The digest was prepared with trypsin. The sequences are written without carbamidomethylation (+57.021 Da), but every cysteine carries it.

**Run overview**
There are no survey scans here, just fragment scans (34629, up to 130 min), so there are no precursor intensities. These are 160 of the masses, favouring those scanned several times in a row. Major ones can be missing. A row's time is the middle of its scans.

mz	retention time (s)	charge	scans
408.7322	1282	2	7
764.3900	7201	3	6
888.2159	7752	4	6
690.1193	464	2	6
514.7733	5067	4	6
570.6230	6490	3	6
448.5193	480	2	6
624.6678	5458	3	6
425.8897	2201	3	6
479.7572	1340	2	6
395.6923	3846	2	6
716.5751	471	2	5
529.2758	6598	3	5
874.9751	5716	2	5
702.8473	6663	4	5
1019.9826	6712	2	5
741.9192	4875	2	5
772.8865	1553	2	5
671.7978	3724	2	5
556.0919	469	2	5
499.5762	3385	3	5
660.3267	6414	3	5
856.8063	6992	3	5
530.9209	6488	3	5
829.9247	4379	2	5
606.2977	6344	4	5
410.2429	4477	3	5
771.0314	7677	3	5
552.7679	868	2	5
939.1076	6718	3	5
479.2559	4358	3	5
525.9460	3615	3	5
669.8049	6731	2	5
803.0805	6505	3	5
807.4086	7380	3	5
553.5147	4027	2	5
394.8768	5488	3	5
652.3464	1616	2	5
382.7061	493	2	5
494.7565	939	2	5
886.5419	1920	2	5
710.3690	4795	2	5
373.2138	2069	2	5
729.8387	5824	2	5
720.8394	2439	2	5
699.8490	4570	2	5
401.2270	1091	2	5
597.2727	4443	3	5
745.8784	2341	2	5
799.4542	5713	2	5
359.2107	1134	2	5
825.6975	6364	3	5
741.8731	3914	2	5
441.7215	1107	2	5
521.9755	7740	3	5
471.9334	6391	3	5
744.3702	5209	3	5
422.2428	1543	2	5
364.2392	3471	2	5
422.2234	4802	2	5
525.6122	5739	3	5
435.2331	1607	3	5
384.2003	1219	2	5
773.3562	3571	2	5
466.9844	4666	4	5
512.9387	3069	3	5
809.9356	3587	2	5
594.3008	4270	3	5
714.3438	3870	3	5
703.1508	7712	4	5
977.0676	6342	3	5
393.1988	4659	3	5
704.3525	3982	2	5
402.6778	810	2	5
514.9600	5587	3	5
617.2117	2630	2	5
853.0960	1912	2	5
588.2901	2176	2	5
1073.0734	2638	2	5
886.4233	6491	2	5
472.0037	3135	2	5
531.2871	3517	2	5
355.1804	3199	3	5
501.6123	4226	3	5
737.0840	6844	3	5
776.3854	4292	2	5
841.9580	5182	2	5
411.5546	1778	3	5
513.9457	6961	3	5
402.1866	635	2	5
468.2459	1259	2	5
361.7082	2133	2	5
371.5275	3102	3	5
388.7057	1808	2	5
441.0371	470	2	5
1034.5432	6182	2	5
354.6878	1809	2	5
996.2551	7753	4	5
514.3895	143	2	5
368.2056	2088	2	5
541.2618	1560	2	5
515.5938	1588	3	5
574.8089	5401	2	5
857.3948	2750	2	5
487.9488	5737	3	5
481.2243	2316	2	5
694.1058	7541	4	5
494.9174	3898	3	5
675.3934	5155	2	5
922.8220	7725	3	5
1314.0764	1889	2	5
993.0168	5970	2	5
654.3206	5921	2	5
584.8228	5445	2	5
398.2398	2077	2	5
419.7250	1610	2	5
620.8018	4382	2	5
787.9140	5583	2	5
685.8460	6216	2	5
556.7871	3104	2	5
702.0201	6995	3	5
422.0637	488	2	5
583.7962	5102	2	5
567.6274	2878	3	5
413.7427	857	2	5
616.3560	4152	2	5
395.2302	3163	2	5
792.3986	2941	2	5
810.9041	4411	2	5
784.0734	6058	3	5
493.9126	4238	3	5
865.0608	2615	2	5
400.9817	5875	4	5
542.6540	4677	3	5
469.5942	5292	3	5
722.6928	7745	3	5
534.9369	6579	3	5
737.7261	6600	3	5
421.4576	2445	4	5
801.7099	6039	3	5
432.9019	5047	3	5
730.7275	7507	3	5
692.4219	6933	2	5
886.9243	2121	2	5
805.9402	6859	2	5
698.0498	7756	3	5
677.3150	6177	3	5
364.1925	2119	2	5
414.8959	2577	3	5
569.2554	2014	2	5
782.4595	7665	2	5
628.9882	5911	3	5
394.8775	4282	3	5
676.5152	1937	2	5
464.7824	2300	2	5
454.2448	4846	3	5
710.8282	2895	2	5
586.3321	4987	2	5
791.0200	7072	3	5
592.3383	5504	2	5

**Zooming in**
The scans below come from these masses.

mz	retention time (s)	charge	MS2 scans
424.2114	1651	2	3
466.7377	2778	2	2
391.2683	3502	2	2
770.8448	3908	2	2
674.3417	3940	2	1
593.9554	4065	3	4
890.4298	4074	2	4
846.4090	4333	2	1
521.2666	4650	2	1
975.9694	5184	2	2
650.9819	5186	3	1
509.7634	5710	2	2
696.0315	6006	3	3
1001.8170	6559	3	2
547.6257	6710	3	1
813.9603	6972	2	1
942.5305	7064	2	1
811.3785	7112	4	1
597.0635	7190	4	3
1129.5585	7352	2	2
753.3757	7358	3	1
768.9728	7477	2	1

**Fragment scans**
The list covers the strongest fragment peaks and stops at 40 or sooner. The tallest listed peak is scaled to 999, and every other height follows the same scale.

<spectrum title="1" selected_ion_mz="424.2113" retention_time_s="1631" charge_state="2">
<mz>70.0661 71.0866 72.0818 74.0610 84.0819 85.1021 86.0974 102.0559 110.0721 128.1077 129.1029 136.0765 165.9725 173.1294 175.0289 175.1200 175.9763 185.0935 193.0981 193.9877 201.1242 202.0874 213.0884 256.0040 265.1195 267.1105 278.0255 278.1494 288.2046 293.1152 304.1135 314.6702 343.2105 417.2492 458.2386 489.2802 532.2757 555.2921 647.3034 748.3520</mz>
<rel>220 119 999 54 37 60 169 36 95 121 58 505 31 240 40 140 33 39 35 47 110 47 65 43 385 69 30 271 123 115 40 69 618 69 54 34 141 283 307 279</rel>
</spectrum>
Top candidate: VTDDEIR
Estimated confidence: secure
Fragment ions: 72.08 imm(V); 74.06 imm(T); 86.10 imm(L/I); 102.06 imm(E); 173.13 a2; 175.12 y1; 201.12 b2; 288.20 y2; 417.25 y3; 532.28 y4; 647.30 y5; 748.35 y6

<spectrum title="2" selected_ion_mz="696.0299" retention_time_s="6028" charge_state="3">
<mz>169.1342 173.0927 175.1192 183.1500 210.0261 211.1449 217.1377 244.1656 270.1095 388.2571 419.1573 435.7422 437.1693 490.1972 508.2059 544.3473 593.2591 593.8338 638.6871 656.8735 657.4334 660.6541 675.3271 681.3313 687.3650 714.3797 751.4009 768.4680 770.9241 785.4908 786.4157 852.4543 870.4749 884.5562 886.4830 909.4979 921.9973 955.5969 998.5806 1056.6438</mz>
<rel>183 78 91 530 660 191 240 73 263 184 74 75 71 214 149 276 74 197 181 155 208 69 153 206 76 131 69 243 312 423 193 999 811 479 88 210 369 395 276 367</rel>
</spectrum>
Top candidate: GDPIYLDNSIKPDEAVLAR
Estimated confidence: probable
Fragment ions: 175.12 y1; 270.11 b3; 435.74 y8++; 638.69 y17+++; 656.87 y12++; 714.38 y13++; 770.92 y14++; 852.45 y15++; 870.47 y8; 998.58 y9

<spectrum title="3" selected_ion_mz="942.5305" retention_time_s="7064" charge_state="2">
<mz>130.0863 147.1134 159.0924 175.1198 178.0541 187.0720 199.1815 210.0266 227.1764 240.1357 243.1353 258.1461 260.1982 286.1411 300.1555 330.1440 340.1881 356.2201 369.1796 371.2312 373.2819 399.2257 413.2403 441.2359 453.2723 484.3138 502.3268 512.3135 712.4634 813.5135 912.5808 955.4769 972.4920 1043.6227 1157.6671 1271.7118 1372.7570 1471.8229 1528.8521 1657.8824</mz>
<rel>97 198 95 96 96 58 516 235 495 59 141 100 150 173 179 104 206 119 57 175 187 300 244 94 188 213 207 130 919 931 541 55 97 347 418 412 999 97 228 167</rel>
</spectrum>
Top candidate: ILEGVTNNMVTPIELIK
Estimated confidence: secure
Fragment ions: 130.09 y1-NH3; 147.11 y1; 187.07 int. EG; 199.18 a2; 227.18 b2; 240.14 int. GVT-H2O; 243.14 int. LE; 258.15 int. GVT; 260.20 y2; 286.14 int. EGV; 300.16 int. LEG; 330.14 int. TNN; 340.19 int. PIE; 356.22 b3; 373.28 y3; 399.23 int. LEGV; 413.24 b4; 441.24 int. TPIE; 453.27 int. PIEL; 484.31 y4-H2O; 502.33 y4; 512.31 b5; 712.46 y6; 813.51 y7; 912.58 y8; 972.49 b9; 1043.62 y9; 1157.67 y10; 1271.71 y11; 1372.76 y12; 1471.82 y13; 1528.85 y14; 1657.88 y15

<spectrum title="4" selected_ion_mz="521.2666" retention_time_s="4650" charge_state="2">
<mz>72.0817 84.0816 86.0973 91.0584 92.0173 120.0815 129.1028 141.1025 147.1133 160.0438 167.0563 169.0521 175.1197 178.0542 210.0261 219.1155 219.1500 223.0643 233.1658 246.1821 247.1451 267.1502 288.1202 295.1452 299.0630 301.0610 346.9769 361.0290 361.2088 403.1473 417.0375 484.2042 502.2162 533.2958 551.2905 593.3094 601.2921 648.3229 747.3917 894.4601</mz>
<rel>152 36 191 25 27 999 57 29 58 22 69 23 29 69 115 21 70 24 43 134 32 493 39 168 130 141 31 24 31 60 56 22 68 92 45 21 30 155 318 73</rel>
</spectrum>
Top candidate: FFVDTADVK
Estimated confidence: secure
Fragment ions: 72.08 imm(V); 84.08 imm(K-NH3); 120.08 imm(F); 129.10 y1-H2O; 147.11 y1; 219.15 int. FV-CO; 246.18 y2; 247.15 int. FV; 267.15 y5++; 288.12 int. DTA; 295.15 b2; 361.21 y3; 403.15 int. DTAD; 533.30 y5; 648.32 y6; 747.39 y7; 894.46 y8

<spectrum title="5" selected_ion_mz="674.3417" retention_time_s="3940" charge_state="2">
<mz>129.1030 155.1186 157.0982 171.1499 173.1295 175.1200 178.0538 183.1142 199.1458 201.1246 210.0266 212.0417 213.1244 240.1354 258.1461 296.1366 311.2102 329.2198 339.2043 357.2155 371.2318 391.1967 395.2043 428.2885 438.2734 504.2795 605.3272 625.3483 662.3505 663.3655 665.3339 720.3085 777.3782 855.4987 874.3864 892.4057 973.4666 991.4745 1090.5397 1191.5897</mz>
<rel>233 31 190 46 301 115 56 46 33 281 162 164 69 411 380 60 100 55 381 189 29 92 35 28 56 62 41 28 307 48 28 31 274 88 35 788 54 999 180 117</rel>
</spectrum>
Top candidate: GVTVVDDGTISER
Estimated confidence: secure
Fragment ions: 129.10 a2; 157.10 b2; 171.15 int. VV-CO; 173.13 int. VT-CO; 175.12 y1; 183.11 int. VT-H2O; 199.15 int. VV; 201.12 int. VT; 240.14 b3-H2O; 258.15 b3; 329.22 a4; 339.20 b4-H2O; 357.22 b4; 391.20 y3; 438.27 b5-H2O; 504.28 y4; 605.33 y5; 662.35 y6; 665.33 p-H2O++; 777.38 y7; 892.41 y8; 973.47 y9-H2O; 991.47 y9; 1090.54 y10; 1191.59 y11

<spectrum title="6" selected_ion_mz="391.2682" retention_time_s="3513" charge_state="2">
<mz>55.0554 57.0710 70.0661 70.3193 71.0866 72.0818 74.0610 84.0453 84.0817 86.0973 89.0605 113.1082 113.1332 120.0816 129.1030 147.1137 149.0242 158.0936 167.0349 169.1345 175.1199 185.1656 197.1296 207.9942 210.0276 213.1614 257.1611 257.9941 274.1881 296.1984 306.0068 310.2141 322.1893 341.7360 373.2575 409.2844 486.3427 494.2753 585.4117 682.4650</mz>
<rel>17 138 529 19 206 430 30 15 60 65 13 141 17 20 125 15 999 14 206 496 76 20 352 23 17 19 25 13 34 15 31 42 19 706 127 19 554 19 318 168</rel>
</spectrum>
Top candidate: VPVLVVR
Estimated confidence: secure
Fragment ions: 70.07 imm(P); 72.08 imm(V); 86.10 imm(L/I); 158.09 y1-NH3; 169.13 a2; 175.12 y1; 185.17 int. VL-CO; 197.13 b2; 213.16 int. VL; 257.16 y2-NH3; 274.19 y2; 296.20 b3; 310.21 int. PVL; 341.74 y6++; 373.26 y3; 409.28 b4; 486.34 y4; 585.41 y5; 682.47 y6

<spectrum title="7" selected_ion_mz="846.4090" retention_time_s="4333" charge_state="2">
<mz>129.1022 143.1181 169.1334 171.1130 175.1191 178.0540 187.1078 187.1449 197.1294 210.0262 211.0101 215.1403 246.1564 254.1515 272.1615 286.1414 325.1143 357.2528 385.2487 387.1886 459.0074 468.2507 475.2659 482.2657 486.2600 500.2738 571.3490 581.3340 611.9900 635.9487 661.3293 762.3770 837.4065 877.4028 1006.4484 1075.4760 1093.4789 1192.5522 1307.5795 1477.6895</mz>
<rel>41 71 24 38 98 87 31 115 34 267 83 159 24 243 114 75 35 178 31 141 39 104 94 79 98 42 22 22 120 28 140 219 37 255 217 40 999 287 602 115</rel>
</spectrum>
Top candidate: LTGIDVSEDTGETQAR
Estimated confidence: secure
Fragment ions: 143.12 int. GI-CO; 171.11 int. GI; 175.12 y1; 187.11 int. VS; 187.14 a2; 197.13 b2-H2O; 215.14 b2; 246.16 y2; 254.15 b3-H2O; 272.16 b3; 286.14 int. GID; 357.25 a4; 385.25 b4; 387.19 int. TGID; 475.27 y4; 482.27 b5-H2O; 500.27 b5; 581.33 b6-H2O; 661.33 y6; 762.38 y7; 837.41 p-H2O++; 877.40 y8; 1006.45 y9; 1075.48 y10-H2O; 1093.48 y10; 1192.55 y11; 1307.58 y12; 1477.69 y14

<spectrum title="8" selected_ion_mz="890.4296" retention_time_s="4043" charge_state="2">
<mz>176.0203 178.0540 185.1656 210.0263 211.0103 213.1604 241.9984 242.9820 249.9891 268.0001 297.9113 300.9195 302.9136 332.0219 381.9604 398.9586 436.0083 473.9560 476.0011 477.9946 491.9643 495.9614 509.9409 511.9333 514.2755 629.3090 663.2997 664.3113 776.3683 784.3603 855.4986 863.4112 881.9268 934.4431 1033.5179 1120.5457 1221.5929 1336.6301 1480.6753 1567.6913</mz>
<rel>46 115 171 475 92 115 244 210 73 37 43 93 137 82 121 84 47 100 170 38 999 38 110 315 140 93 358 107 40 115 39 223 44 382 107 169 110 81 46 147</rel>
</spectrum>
Top candidate: VLSGSDTSVASFDTHTR
Estimated confidence: secure
Fragment ions: 185.17 a2; 213.16 b2; 514.28 y4; 629.31 y5; 776.37 y6; 784.36 y15++; 863.41 y7; 881.93 p-NH3++; 934.44 y8; 1033.52 y9; 1120.55 y10; 1221.59 y11; 1336.63 y12; 1480.68 y14; 1567.69 y15

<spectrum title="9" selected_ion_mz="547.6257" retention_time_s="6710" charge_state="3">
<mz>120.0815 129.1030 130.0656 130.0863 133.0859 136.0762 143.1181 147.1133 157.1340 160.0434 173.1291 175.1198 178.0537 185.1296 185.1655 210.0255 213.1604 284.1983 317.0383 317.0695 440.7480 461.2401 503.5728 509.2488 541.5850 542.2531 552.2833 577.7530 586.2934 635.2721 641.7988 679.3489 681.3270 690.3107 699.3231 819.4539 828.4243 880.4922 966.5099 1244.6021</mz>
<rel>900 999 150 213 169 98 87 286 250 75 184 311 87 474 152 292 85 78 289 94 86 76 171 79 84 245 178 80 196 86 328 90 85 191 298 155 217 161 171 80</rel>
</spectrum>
Top candidate: IAVLGDMLELGSHSAK
Estimated confidence: probable
Fragment ions: 129.10 y1-H2O; 130.09 y1-NH3; 147.11 y1; 157.13 a2; 185.13 b2; 284.20 b3; 586.29 y6; 679.35 y13++; 828.42 y8; 1244.60 y12

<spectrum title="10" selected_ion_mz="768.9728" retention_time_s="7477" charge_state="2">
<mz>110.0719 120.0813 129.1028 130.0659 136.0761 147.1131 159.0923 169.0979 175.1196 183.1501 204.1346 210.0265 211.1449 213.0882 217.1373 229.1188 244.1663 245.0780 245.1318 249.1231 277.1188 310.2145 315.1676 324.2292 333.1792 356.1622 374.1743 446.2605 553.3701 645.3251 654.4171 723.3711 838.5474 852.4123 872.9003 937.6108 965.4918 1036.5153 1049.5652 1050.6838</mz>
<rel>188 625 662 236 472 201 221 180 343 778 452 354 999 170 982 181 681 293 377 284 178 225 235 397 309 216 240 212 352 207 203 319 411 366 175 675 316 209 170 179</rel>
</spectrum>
Top candidate: EFPLIVALTPIVPK
Estimated confidence: secure
Fragment ions: 120.08 imm(F); 129.10 y1-H2O; 147.11 y1; 244.17 y2; 249.12 a2; 277.12 b2; 310.21 int. PIV; 324.23 int. PLI; 356.16 b3-H2O; 374.17 b3; 553.37 y5; 654.42 y6; 838.55 y8; 937.61 y9; 1050.68 y10

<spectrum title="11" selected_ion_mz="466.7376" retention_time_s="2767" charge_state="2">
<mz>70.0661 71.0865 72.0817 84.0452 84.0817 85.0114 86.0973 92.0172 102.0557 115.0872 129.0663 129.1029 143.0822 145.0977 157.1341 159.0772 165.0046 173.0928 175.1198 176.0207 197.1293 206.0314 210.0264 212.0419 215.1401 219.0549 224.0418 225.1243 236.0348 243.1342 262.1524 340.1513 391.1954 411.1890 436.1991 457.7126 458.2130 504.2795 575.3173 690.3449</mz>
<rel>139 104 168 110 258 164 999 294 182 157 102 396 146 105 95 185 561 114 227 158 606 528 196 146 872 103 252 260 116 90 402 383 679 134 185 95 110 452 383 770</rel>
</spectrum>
Top candidate: EIDAIESR
Estimated confidence: uncertain
Also possible: ELDAIESR, uncertain
Fragment ions under the best match: 84.05 imm(E-H2O); 86.10 imm(L/I); 102.06 a1; 175.12 y1; 215.14 a2; 225.12 b2-H2O; 243.13 b2; 262.15 y2; 340.15 b3-H2O; 391.20 y3; 411.19 b4-H2O; 504.28 y4; 575.32 y5; 690.34 y6

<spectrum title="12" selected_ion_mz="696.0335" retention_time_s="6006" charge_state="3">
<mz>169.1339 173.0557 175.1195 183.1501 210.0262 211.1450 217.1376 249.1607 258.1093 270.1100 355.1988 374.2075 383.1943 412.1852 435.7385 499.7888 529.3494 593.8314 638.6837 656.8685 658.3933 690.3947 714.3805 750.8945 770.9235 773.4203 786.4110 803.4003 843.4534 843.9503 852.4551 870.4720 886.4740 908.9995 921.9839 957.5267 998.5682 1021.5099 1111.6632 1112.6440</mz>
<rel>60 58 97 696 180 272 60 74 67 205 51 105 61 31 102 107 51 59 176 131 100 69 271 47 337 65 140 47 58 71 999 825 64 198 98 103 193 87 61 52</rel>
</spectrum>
The same precursor as scan 2 and at about the same time. The peaks in common include scan 2's y8, y8++, y9, y12++, y13++, y14++, y15++ and y17+++.
Top candidate: GDPIYLDNSIKPDEAVLAR
Estimated confidence: secure
Fragment ions: 173.06 b2; 175.12 y1; 183.15 int. PI-CO; 211.15 int. PI; 270.11 b3; 355.20 a4; 374.21 int. PIY; 383.19 b4; 435.74 y8++; 499.79 y9++; 529.35 y5; 638.68 y17+++; 656.87 y12++; 658.39 y6; 714.38 y13++; 770.92 y14++; 773.42 y7; 843.45 y15-H2O++; 843.95 y15-NH3++; 852.46 y15++; 870.47 y8; 909.00 y16++; 957.53 y17++; 998.57 y9; 1111.66 y10

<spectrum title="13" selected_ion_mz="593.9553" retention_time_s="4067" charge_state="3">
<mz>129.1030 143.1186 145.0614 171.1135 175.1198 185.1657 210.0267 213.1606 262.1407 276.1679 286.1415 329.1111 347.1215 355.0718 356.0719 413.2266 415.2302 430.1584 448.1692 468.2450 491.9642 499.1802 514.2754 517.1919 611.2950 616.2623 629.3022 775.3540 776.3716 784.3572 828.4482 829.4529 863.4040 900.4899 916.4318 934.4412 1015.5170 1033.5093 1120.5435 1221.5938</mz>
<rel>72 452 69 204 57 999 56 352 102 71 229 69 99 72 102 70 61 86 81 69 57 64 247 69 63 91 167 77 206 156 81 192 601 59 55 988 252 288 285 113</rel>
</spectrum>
Same neutral mass as scan 8, in a different charge state and at about the same time. Recurring here: scan 8's y5, y6, y7, y8, y9, y10, y11 and y15++.
Top candidate: VLSGSDTSVASFDTHTR
Estimated confidence: secure
Fragment ions: 143.12 int. VA-CO; 145.06 int. SG; 171.11 int. VA; 175.12 y1; 185.17 a2; 213.16 b2; 276.17 y2; 347.12 int. SGSD; 413.23 y3; 514.28 y4; 611.30 y11++; 629.30 y5; 775.35 y15-H2O++; 776.37 y6; 784.36 y15++; 863.40 y7; 916.43 y8-H2O; 934.44 y8; 1033.51 y9; 1120.54 y10; 1221.59 y11

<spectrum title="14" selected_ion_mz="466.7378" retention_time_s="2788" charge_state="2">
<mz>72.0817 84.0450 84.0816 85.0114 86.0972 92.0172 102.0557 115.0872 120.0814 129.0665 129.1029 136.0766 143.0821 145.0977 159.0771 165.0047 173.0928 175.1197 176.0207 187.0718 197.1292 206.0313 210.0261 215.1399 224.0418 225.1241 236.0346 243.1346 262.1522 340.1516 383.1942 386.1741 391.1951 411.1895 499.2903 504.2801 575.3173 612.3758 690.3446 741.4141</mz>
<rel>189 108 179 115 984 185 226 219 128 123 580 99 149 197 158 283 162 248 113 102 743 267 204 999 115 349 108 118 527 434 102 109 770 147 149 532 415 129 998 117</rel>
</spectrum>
Top candidate: EIDAIESR
Estimated confidence: uncertain
Also possible: ELDAIESR, uncertain
Fragment ions under the best match: 84.05 imm(E-H2O); 86.10 imm(L/I); 102.06 a1; 159.08 int. DA-CO; 175.12 y1; 187.07 int. DA; 215.14 a2; 225.12 b2-H2O; 243.13 b2; 262.15 y2; 340.15 b3-H2O; 391.20 y3; 411.19 b4-H2O; 504.28 y4; 575.32 y5; 690.34 y6

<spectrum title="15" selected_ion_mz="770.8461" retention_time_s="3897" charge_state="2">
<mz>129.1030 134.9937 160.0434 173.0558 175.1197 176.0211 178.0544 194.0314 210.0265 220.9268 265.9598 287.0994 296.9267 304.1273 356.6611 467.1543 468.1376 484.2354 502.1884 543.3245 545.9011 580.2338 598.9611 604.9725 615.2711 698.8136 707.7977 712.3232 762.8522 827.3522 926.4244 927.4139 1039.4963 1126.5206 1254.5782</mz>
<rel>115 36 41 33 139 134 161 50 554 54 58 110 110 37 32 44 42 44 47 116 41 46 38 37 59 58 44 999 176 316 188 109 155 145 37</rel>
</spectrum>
Top candidate: DGNQSLVDPMGHDR
Estimated confidence: secure
Fragment ions: 173.06 b2; 175.12 y1; 287.10 b3; 484.24 y4; 502.19 b5; 615.27 b6; 712.32 y6; 827.35 y7; 926.42 b9; 1039.50 y9; 1126.52 y10; 1254.58 y11

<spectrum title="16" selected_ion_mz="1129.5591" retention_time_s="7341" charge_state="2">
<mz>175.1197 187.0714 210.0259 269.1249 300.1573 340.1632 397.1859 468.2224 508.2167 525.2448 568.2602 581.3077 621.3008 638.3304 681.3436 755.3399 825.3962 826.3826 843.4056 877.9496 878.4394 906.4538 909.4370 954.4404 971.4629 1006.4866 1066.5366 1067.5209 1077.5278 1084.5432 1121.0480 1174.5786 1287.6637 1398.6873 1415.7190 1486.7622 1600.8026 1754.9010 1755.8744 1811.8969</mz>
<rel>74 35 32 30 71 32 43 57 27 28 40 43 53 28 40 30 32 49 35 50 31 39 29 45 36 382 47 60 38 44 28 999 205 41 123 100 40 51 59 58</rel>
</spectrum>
Top candidate: GELFGPGNAQLPAPPMLMFDR
Estimated confidence: secure
Fragment ions: 175.12 y1; 187.07 b2; 269.12 int. PGN; 300.16 b3; 340.16 int. PGNA; 468.22 int. PGNAQ; 568.26 y4; 581.31 int. PGNAQL; 681.34 y5; 755.34 b8-NH3; 825.40 b9-H2O; 826.38 b9-NH3; 843.41 b9; 877.95 y16++; 906.45 y17++; 909.44 y7; 954.44 b10-NH3; 971.46 b10; 1006.49 y8; 1066.54 b11-H2O; 1067.52 b11-NH3; 1077.53 y9; 1084.54 b11; 1121.05 p-NH3++; 1174.58 y10; 1287.66 y11; 1398.69 y12-NH3; 1415.72 y12; 1486.76 y13; 1600.80 y14; 1754.90 y16; 1811.90 y17

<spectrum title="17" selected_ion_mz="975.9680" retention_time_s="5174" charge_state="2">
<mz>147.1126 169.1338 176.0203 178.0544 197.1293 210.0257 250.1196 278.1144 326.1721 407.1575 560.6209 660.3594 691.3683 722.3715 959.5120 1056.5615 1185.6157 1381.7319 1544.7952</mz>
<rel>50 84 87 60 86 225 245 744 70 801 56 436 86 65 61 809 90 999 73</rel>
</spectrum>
Top candidate: NYEYPVEPGLEPSETVK
Estimated confidence: secure
Fragment ions: 147.11 y1; 169.13 int. PV-CO; 197.13 int. PV; 250.12 a2; 278.11 b2; 326.17 int. PVE; 407.16 b3; 660.36 y6; 691.37 y13++; 959.51 y9; 1056.56 y10; 1185.62 y11; 1381.73 y13; 1544.80 y14

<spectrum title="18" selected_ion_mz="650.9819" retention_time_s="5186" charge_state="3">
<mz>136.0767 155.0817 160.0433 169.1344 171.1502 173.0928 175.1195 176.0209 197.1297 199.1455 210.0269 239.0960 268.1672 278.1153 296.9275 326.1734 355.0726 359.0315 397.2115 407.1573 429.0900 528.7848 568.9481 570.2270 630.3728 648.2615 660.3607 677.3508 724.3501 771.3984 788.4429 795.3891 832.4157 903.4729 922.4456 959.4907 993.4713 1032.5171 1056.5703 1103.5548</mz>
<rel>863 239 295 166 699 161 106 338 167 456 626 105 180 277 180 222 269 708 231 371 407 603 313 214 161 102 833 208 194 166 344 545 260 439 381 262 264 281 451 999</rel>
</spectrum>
The same neutral mass as scan 17, at another charge and at about the same time. Recurring here: scan 17's b2, b3, y6, y9 and y10.
Top candidate: NYEYPVEPGLEPSETVK
Estimated confidence: probable
Fragment ions: 136.08 imm(Y); 268.17 int. PGL; 278.12 b2; 326.17 int. PVE; 397.21 int. EPGL; 407.16 b3; 528.78 y10++; 570.23 b4; 660.36 y6; 771.40 y7-H2O; 959.49 y9; 1056.57 y10
Probable second peptide in the scan: VVAEDGTWGLVR [z=2] - 175.12 y1; 199.15 b2; 630.37 y5; 788.44 y7; 903.47 y8; 1032.52 y9; 1103.55 y10

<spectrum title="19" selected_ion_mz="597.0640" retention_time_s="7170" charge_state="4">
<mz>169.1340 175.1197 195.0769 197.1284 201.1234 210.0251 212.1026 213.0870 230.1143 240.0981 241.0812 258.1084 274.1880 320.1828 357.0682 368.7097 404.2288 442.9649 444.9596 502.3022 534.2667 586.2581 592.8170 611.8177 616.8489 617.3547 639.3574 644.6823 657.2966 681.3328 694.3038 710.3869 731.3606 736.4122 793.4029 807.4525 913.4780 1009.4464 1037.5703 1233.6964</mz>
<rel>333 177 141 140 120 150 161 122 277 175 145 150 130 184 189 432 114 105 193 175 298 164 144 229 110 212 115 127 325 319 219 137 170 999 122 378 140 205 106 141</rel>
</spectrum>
Top candidate: QEPVTVFHQALDNVAPHVEVR
Estimated confidence: probable
Fragment ions: 169.13 int. PV-CO; 175.12 y1; 197.13 int. PV; 201.12 int. VT; 230.11 a2; 240.10 b2-H2O; 241.08 b2-NH3; 258.11 b2; 274.19 y2; 320.18 y5++; 368.71 y6++; 404.23 y7++; 502.30 y4; 639.36 y5; 644.68 y17+++; 731.36 b13-H2O++; 736.41 y6; 807.45 y7

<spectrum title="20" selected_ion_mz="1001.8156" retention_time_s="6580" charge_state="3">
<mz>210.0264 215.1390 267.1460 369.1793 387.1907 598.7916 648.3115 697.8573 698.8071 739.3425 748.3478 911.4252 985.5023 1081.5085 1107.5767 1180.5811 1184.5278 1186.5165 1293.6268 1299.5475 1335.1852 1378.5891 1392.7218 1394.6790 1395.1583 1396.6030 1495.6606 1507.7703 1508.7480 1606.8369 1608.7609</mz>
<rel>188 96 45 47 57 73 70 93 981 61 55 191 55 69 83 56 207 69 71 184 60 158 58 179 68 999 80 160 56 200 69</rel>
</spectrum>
Top candidate: no reliable match

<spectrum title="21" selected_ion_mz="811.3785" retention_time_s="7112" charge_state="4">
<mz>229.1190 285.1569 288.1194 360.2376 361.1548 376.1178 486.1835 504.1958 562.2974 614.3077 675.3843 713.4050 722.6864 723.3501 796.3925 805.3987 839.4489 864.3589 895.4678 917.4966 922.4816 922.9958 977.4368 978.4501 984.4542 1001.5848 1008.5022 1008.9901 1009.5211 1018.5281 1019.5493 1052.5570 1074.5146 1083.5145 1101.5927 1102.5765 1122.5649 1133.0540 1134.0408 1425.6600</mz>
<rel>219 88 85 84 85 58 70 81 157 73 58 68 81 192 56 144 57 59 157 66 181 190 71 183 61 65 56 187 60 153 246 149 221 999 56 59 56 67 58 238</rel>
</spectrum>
Top candidate: TGETDISCLVPIYEHTPCCLGYLSDGKR isolated at M+1
Estimated confidence: probable
Fragment ions: 229.12 int. DI; 288.12 b3; 360.24 y3; 361.15 int. ISC; 486.18 b5-H2O; 504.20 b5; 562.30 y5; 675.38 y6; 722.69 y18+++; 864.36 b8; 895.47 y8; 977.44 b9; 978.45 y16++; 1074.51 y18-H2O++; 1083.51 y18++; 1133.05 y19++; 1425.66 y12

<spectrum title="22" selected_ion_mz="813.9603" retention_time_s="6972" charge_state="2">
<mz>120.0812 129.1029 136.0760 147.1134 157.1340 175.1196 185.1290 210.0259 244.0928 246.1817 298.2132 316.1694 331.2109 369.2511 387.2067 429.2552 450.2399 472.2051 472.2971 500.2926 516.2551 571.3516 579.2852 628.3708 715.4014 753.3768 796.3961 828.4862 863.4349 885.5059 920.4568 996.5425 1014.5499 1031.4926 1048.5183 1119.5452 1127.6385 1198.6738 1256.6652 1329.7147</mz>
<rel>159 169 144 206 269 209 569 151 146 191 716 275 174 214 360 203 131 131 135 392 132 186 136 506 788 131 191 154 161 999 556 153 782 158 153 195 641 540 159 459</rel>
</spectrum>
Top candidate: ALIMALEGISGPDIVK
Estimated confidence: secure
Fragment ions: 129.10 y1-H2O; 147.11 y1; 157.13 a2; 185.13 b2; 246.18 y2; 298.21 b3; 316.17 int. IMA; 429.26 b4; 472.30 a5; 500.29 b5; 571.35 y5; 628.37 y6; 715.40 y7; 828.49 y8; 885.51 y9; 996.54 y10-H2O; 1014.55 y10; 1127.64 y11; 1198.67 y12; 1329.71 y13

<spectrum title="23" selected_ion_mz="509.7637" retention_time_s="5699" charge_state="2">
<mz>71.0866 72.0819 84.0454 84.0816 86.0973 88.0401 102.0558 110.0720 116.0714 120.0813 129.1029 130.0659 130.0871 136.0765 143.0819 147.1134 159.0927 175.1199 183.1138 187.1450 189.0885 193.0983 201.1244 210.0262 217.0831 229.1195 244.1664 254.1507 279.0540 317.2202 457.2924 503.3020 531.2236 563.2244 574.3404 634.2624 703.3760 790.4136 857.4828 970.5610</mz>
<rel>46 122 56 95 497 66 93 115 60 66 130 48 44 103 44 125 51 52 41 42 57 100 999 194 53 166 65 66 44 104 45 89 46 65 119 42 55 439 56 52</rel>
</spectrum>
Top candidate: DLSEAWGIK
Estimated confidence: secure
Fragment ions: 84.05 imm(E-H2O); 84.08 imm(K-NH3); 86.10 imm(L/I); 88.04 a1; 102.06 imm(E); 129.10 y1-H2O; 130.09 y1-NH3; 147.11 y1; 159.09 imm(W); 189.09 int. SE-CO; 201.12 a2; 217.08 int. SE; 229.12 b2; 317.22 y3; 503.30 y4; 574.34 y5; 703.38 y6; 790.41 y7

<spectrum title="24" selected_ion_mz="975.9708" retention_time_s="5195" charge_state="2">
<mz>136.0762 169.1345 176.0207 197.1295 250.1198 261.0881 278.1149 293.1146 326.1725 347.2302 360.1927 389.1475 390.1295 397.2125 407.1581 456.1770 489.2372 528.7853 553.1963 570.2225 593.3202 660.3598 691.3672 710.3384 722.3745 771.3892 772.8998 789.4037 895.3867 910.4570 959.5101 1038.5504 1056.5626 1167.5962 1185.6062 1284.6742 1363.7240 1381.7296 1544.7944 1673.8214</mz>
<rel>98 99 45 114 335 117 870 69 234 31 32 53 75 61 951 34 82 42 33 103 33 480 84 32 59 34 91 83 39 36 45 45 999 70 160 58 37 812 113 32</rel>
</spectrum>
Same neutral mass as scan 18, at another charge and at about the same time. Shared peaks include that scan's b2, b3, b4, y6, y9, y10 and y10++.
Top candidate: NYEYPVEPGLEPSETVK
Estimated confidence: secure
Fragment ions: 136.08 imm(Y); 169.13 int. PV-CO; 197.13 int. PV; 250.12 a2; 261.09 b2-NH3; 278.11 b2; 293.11 int. YE; 326.17 int. PVE; 347.23 y3; 360.19 int. YPV; 389.15 b3-H2O; 390.13 b3-NH3; 397.21 int. EPGL; 407.16 b3; 456.18 int. YEY; 489.24 int. EYPV; 528.79 y10++; 553.20 b4-NH3; 570.22 b4; 660.36 y6; 691.37 y13++; 771.39 y7-H2O; 772.90 y14++; 789.40 y7; 895.39 b7; 959.51 y9; 1038.55 y10-H2O; 1056.56 y10; 1167.60 y11-H2O; 1185.61 y11; 1284.67 y12; 1363.72 y13-H2O; 1381.73 y13; 1544.79 y14; 1673.82 y15

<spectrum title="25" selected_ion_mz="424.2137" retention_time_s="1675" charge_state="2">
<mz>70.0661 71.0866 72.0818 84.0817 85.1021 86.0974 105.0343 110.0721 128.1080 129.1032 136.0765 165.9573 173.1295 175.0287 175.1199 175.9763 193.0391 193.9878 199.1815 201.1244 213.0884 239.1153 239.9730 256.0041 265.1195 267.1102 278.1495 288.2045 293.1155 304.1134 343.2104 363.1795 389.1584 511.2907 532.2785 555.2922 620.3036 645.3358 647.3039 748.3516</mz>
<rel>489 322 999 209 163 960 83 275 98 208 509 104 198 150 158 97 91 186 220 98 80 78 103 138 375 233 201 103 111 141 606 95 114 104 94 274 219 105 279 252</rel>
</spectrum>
Same precursor as scan 1. Recurring here: that scan's b2, y1, y2, y4, y5 and y6.
Top candidate: VTDDEIR
Estimated confidence: probable
Fragment ions: 72.08 imm(V); 86.10 imm(L/I); 173.13 a2; 175.12 y1; 201.12 b2; 288.20 y2; 532.28 y4; 647.30 y5; 748.35 y6

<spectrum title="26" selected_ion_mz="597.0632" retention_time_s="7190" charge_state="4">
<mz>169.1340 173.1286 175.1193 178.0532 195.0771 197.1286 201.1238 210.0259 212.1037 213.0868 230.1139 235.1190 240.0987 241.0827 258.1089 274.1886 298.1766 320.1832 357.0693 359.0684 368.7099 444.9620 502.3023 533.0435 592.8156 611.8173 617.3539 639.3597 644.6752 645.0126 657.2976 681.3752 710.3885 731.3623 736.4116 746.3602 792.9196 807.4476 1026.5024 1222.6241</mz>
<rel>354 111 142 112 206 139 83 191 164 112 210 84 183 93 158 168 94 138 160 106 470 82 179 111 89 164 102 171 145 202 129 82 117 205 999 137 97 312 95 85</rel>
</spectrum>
Same precursor as scan 19 and at about the same time. Shared peaks include scan 19's y2, y4, y5, y5++, y6, y6++, y7 and y17+++.
Top candidate: QEPVTVFHQALDNVAPHVEVR
Estimated confidence: probable
Fragment ions: 169.13 int. PV-CO; 173.13 int. VT-CO; 175.12 y1; 197.13 int. PV; 201.12 int. VT; 230.11 a2; 235.12 int. PH; 240.10 b2-H2O; 241.08 b2-NH3; 258.11 b2; 274.19 y2; 298.18 int. PVT; 320.18 y5++; 368.71 y6++; 502.30 y4; 639.36 y5; 644.68 y17+++; 645.01 y17+++ isotope; 681.38 int. PVTVFH; 731.36 b13-H2O++; 736.41 y6; 792.92 y14++; 807.45 y7

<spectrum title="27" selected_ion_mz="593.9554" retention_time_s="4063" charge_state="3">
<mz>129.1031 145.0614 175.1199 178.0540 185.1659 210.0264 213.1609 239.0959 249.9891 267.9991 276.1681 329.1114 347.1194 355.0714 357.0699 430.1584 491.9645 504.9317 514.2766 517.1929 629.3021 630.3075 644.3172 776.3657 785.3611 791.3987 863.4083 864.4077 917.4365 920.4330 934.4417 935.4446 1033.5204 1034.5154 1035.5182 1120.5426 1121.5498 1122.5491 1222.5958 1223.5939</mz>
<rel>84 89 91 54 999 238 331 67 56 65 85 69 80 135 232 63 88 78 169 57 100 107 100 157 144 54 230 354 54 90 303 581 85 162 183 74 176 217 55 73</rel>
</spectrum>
Same neutral mass as scan 8, at another charge and at about the same time. Recurring here: scan 8's b2, y4, y5, y6, y7, y8, y9 and y10.
Top candidate: VLSGSDTSVASFDTHTR
Estimated confidence: secure
Fragment ions: 145.06 int. SG; 175.12 y1; 185.17 a2; 213.16 b2; 276.17 y2; 347.12 int. SGSD; 514.28 y4; 629.30 y5; 776.37 y6; 863.41 y7; 934.44 y8; 1033.52 y9; 1120.54 y10

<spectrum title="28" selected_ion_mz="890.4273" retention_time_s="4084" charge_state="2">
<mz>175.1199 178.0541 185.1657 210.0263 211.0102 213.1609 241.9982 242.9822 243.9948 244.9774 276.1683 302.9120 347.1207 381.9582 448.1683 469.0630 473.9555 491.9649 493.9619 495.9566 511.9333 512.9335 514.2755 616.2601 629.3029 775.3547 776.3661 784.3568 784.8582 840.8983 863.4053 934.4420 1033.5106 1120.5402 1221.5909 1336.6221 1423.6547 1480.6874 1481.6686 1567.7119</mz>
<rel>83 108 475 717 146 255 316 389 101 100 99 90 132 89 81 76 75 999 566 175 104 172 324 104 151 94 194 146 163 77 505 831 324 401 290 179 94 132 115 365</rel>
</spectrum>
Same neutral mass as scan 13, at another charge and at about the same time. Shared peaks include that scan's y5, y6, y7, y8, y9, y10, y11 and y15++.
Top candidate: VLSGSDTSVASFDTHTR
Estimated confidence: secure
Fragment ions: 175.12 y1; 185.17 a2; 213.16 b2; 276.17 y2; 347.12 int. SGSD; 514.28 y4; 629.30 y5; 775.35 y15-H2O++; 776.37 y6; 784.36 y15++; 784.86 y15++ isotope; 840.90 y16++; 863.41 y7; 934.44 y8; 1033.51 y9; 1120.54 y10; 1221.59 y11; 1336.62 y12; 1423.65 y13; 1567.71 y15

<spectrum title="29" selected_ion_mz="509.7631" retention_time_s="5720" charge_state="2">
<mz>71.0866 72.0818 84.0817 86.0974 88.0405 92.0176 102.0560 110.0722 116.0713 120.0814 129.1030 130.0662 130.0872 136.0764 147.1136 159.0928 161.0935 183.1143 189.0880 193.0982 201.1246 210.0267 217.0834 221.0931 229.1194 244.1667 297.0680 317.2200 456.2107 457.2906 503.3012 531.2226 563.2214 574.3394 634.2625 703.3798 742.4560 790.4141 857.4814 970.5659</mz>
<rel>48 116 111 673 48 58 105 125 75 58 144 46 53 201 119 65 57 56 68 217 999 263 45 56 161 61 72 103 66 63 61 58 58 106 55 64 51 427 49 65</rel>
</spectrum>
The same precursor as scan 23 and at about the same time. Recurring here: that scan's b2, y1, y3, y4, y5, y6 and y7.
Top candidate: DLSEAWGIK
Estimated confidence: secure
Fragment ions: 84.08 imm(K-NH3); 86.10 imm(L/I); 88.04 a1; 102.06 imm(E); 129.10 y1-H2O; 130.09 y1-NH3; 147.11 y1; 159.09 imm(W); 189.09 int. SE-CO; 201.12 a2; 217.08 int. SE; 229.12 b2; 317.22 y3; 503.30 y4; 574.34 y5; 703.38 y6; 790.41 y7

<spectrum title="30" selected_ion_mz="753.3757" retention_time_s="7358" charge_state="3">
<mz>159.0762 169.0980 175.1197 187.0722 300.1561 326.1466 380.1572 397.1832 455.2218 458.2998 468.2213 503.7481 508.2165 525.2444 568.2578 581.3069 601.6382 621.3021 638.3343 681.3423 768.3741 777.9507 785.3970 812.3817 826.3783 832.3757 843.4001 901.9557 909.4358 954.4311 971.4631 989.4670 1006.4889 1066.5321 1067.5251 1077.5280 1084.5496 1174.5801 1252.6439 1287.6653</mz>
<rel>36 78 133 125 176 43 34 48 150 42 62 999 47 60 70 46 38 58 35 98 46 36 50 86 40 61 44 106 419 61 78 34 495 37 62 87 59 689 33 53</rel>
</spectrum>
Same neutral mass as scan 16, at another charge and at about the same time. The peaks in common include scan 16's y1, y4, y5, y7, y8, y9, y10 and y11.
Top candidate: GELFGPGNAQLPAPPMLMFDR
Estimated confidence: secure
Fragment ions: 159.08 a2; 169.10 int. PA; 175.12 y1; 187.07 b2; 300.16 b3; 326.15 int. GPGN; 455.22 y7++; 468.22 int. PGNAQ; 503.75 y8++; 568.26 y4; 581.31 int. PGNAQL; 681.34 y5; 812.38 y6; 826.38 b9-NH3; 843.40 b9; 909.44 y7; 954.43 b10-NH3; 971.46 b10; 989.47 y8-NH3; 1006.49 y8; 1066.53 b11-H2O; 1067.53 b11-NH3; 1077.53 y9; 1084.55 b11; 1174.58 y10; 1252.64 b13; 1287.67 y11

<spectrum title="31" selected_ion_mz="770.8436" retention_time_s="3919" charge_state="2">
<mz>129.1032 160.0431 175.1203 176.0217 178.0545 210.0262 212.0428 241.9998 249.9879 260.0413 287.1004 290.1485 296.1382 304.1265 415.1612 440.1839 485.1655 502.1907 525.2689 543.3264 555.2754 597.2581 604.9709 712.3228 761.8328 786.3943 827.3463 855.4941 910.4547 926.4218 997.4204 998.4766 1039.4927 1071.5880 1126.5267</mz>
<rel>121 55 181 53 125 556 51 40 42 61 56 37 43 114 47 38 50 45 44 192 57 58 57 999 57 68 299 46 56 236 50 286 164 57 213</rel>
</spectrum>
The same precursor as scan 15 and at about the same time. Recurring here: that scan's b3, b5, b9, y1, y6, y7, y9 and y10.
Top candidate: DGNQSLVDPMGHDR
Estimated confidence: secure
Fragment ions: 175.12 y1; 287.10 b3; 290.15 y2; 415.16 b4; 485.17 b5-NH3; 502.19 b5; 597.26 b6-H2O; 712.32 y6; 761.83 p-H2O++; 827.35 y7; 926.42 b9; 1039.49 y9; 1126.53 y10

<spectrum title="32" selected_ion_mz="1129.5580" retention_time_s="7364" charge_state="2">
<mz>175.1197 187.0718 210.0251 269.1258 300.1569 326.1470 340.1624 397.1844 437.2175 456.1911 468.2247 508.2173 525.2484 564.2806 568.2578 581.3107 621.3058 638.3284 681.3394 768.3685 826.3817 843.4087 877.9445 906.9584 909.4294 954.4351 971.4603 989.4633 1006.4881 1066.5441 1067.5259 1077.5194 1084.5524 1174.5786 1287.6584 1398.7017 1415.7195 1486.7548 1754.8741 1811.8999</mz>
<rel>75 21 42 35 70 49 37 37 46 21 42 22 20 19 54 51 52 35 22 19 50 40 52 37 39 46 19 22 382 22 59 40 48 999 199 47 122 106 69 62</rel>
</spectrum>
Same precursor as scan 16 and at about the same time. Recurring here: that scan's y9, y10, y11, y12, y13, y16, y16++ and y17.
Top candidate: GELFGPGNAQLPAPPMLMFDR
Estimated confidence: secure
Fragment ions: 175.12 y1; 187.07 b2; 269.13 int. PGN; 300.16 b3; 326.15 int. GPGN; 340.16 int. PGNA; 437.22 y3; 468.22 int. PGNAQ; 568.26 y4; 681.34 y5; 826.38 b9-NH3; 843.41 b9; 877.94 y16++; 909.43 y7; 954.44 b10-NH3; 971.46 b10; 989.46 y8-NH3; 1006.49 y8; 1066.54 b11-H2O; 1067.53 b11-NH3; 1077.52 y9; 1084.55 b11; 1174.58 y10; 1287.66 y11; 1398.70 y12-NH3; 1415.72 y12; 1486.75 y13; 1754.87 y16; 1811.90 y17

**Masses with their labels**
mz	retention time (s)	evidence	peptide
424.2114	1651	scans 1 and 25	VTDDEIR
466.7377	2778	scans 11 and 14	EIDAIESR (I or L uncertain)
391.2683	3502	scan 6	VPVLVVR
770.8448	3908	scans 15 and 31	DGNQSLVDPMGHDR
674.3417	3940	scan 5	GVTVVDDGTISER
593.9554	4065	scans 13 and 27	VLSGSDTSVASFDTHTR
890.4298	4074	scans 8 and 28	VLSGSDTSVASFDTHTR
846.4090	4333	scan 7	LTGIDVSEDTGETQAR
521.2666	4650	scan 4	FFVDTADVK
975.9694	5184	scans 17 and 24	NYEYPVEPGLEPSETVK
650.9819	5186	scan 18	NYEYPVEPGLEPSETVK
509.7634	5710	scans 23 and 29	DLSEAWGIK
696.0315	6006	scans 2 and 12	GDPIYLDNSIKPDEAVLAR
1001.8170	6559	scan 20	unassigned
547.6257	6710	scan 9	IAVLGDMLELGSHSAK
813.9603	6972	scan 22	ALIMALEGISGPDIVK
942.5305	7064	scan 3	ILEGVTNNMVTPIELIK
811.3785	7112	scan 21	TGETDISCLVPIYEHTPCCLGYLSDGKR isolated at M+1
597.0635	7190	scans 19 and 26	QEPVTVFHQALDNVAPHVEVR
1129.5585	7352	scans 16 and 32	GELFGPGNAQLPAPPMLMFDR
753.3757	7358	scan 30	GELFGPGNAQLPAPPMLMFDR
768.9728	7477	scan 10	EFPLIVALTPIVPK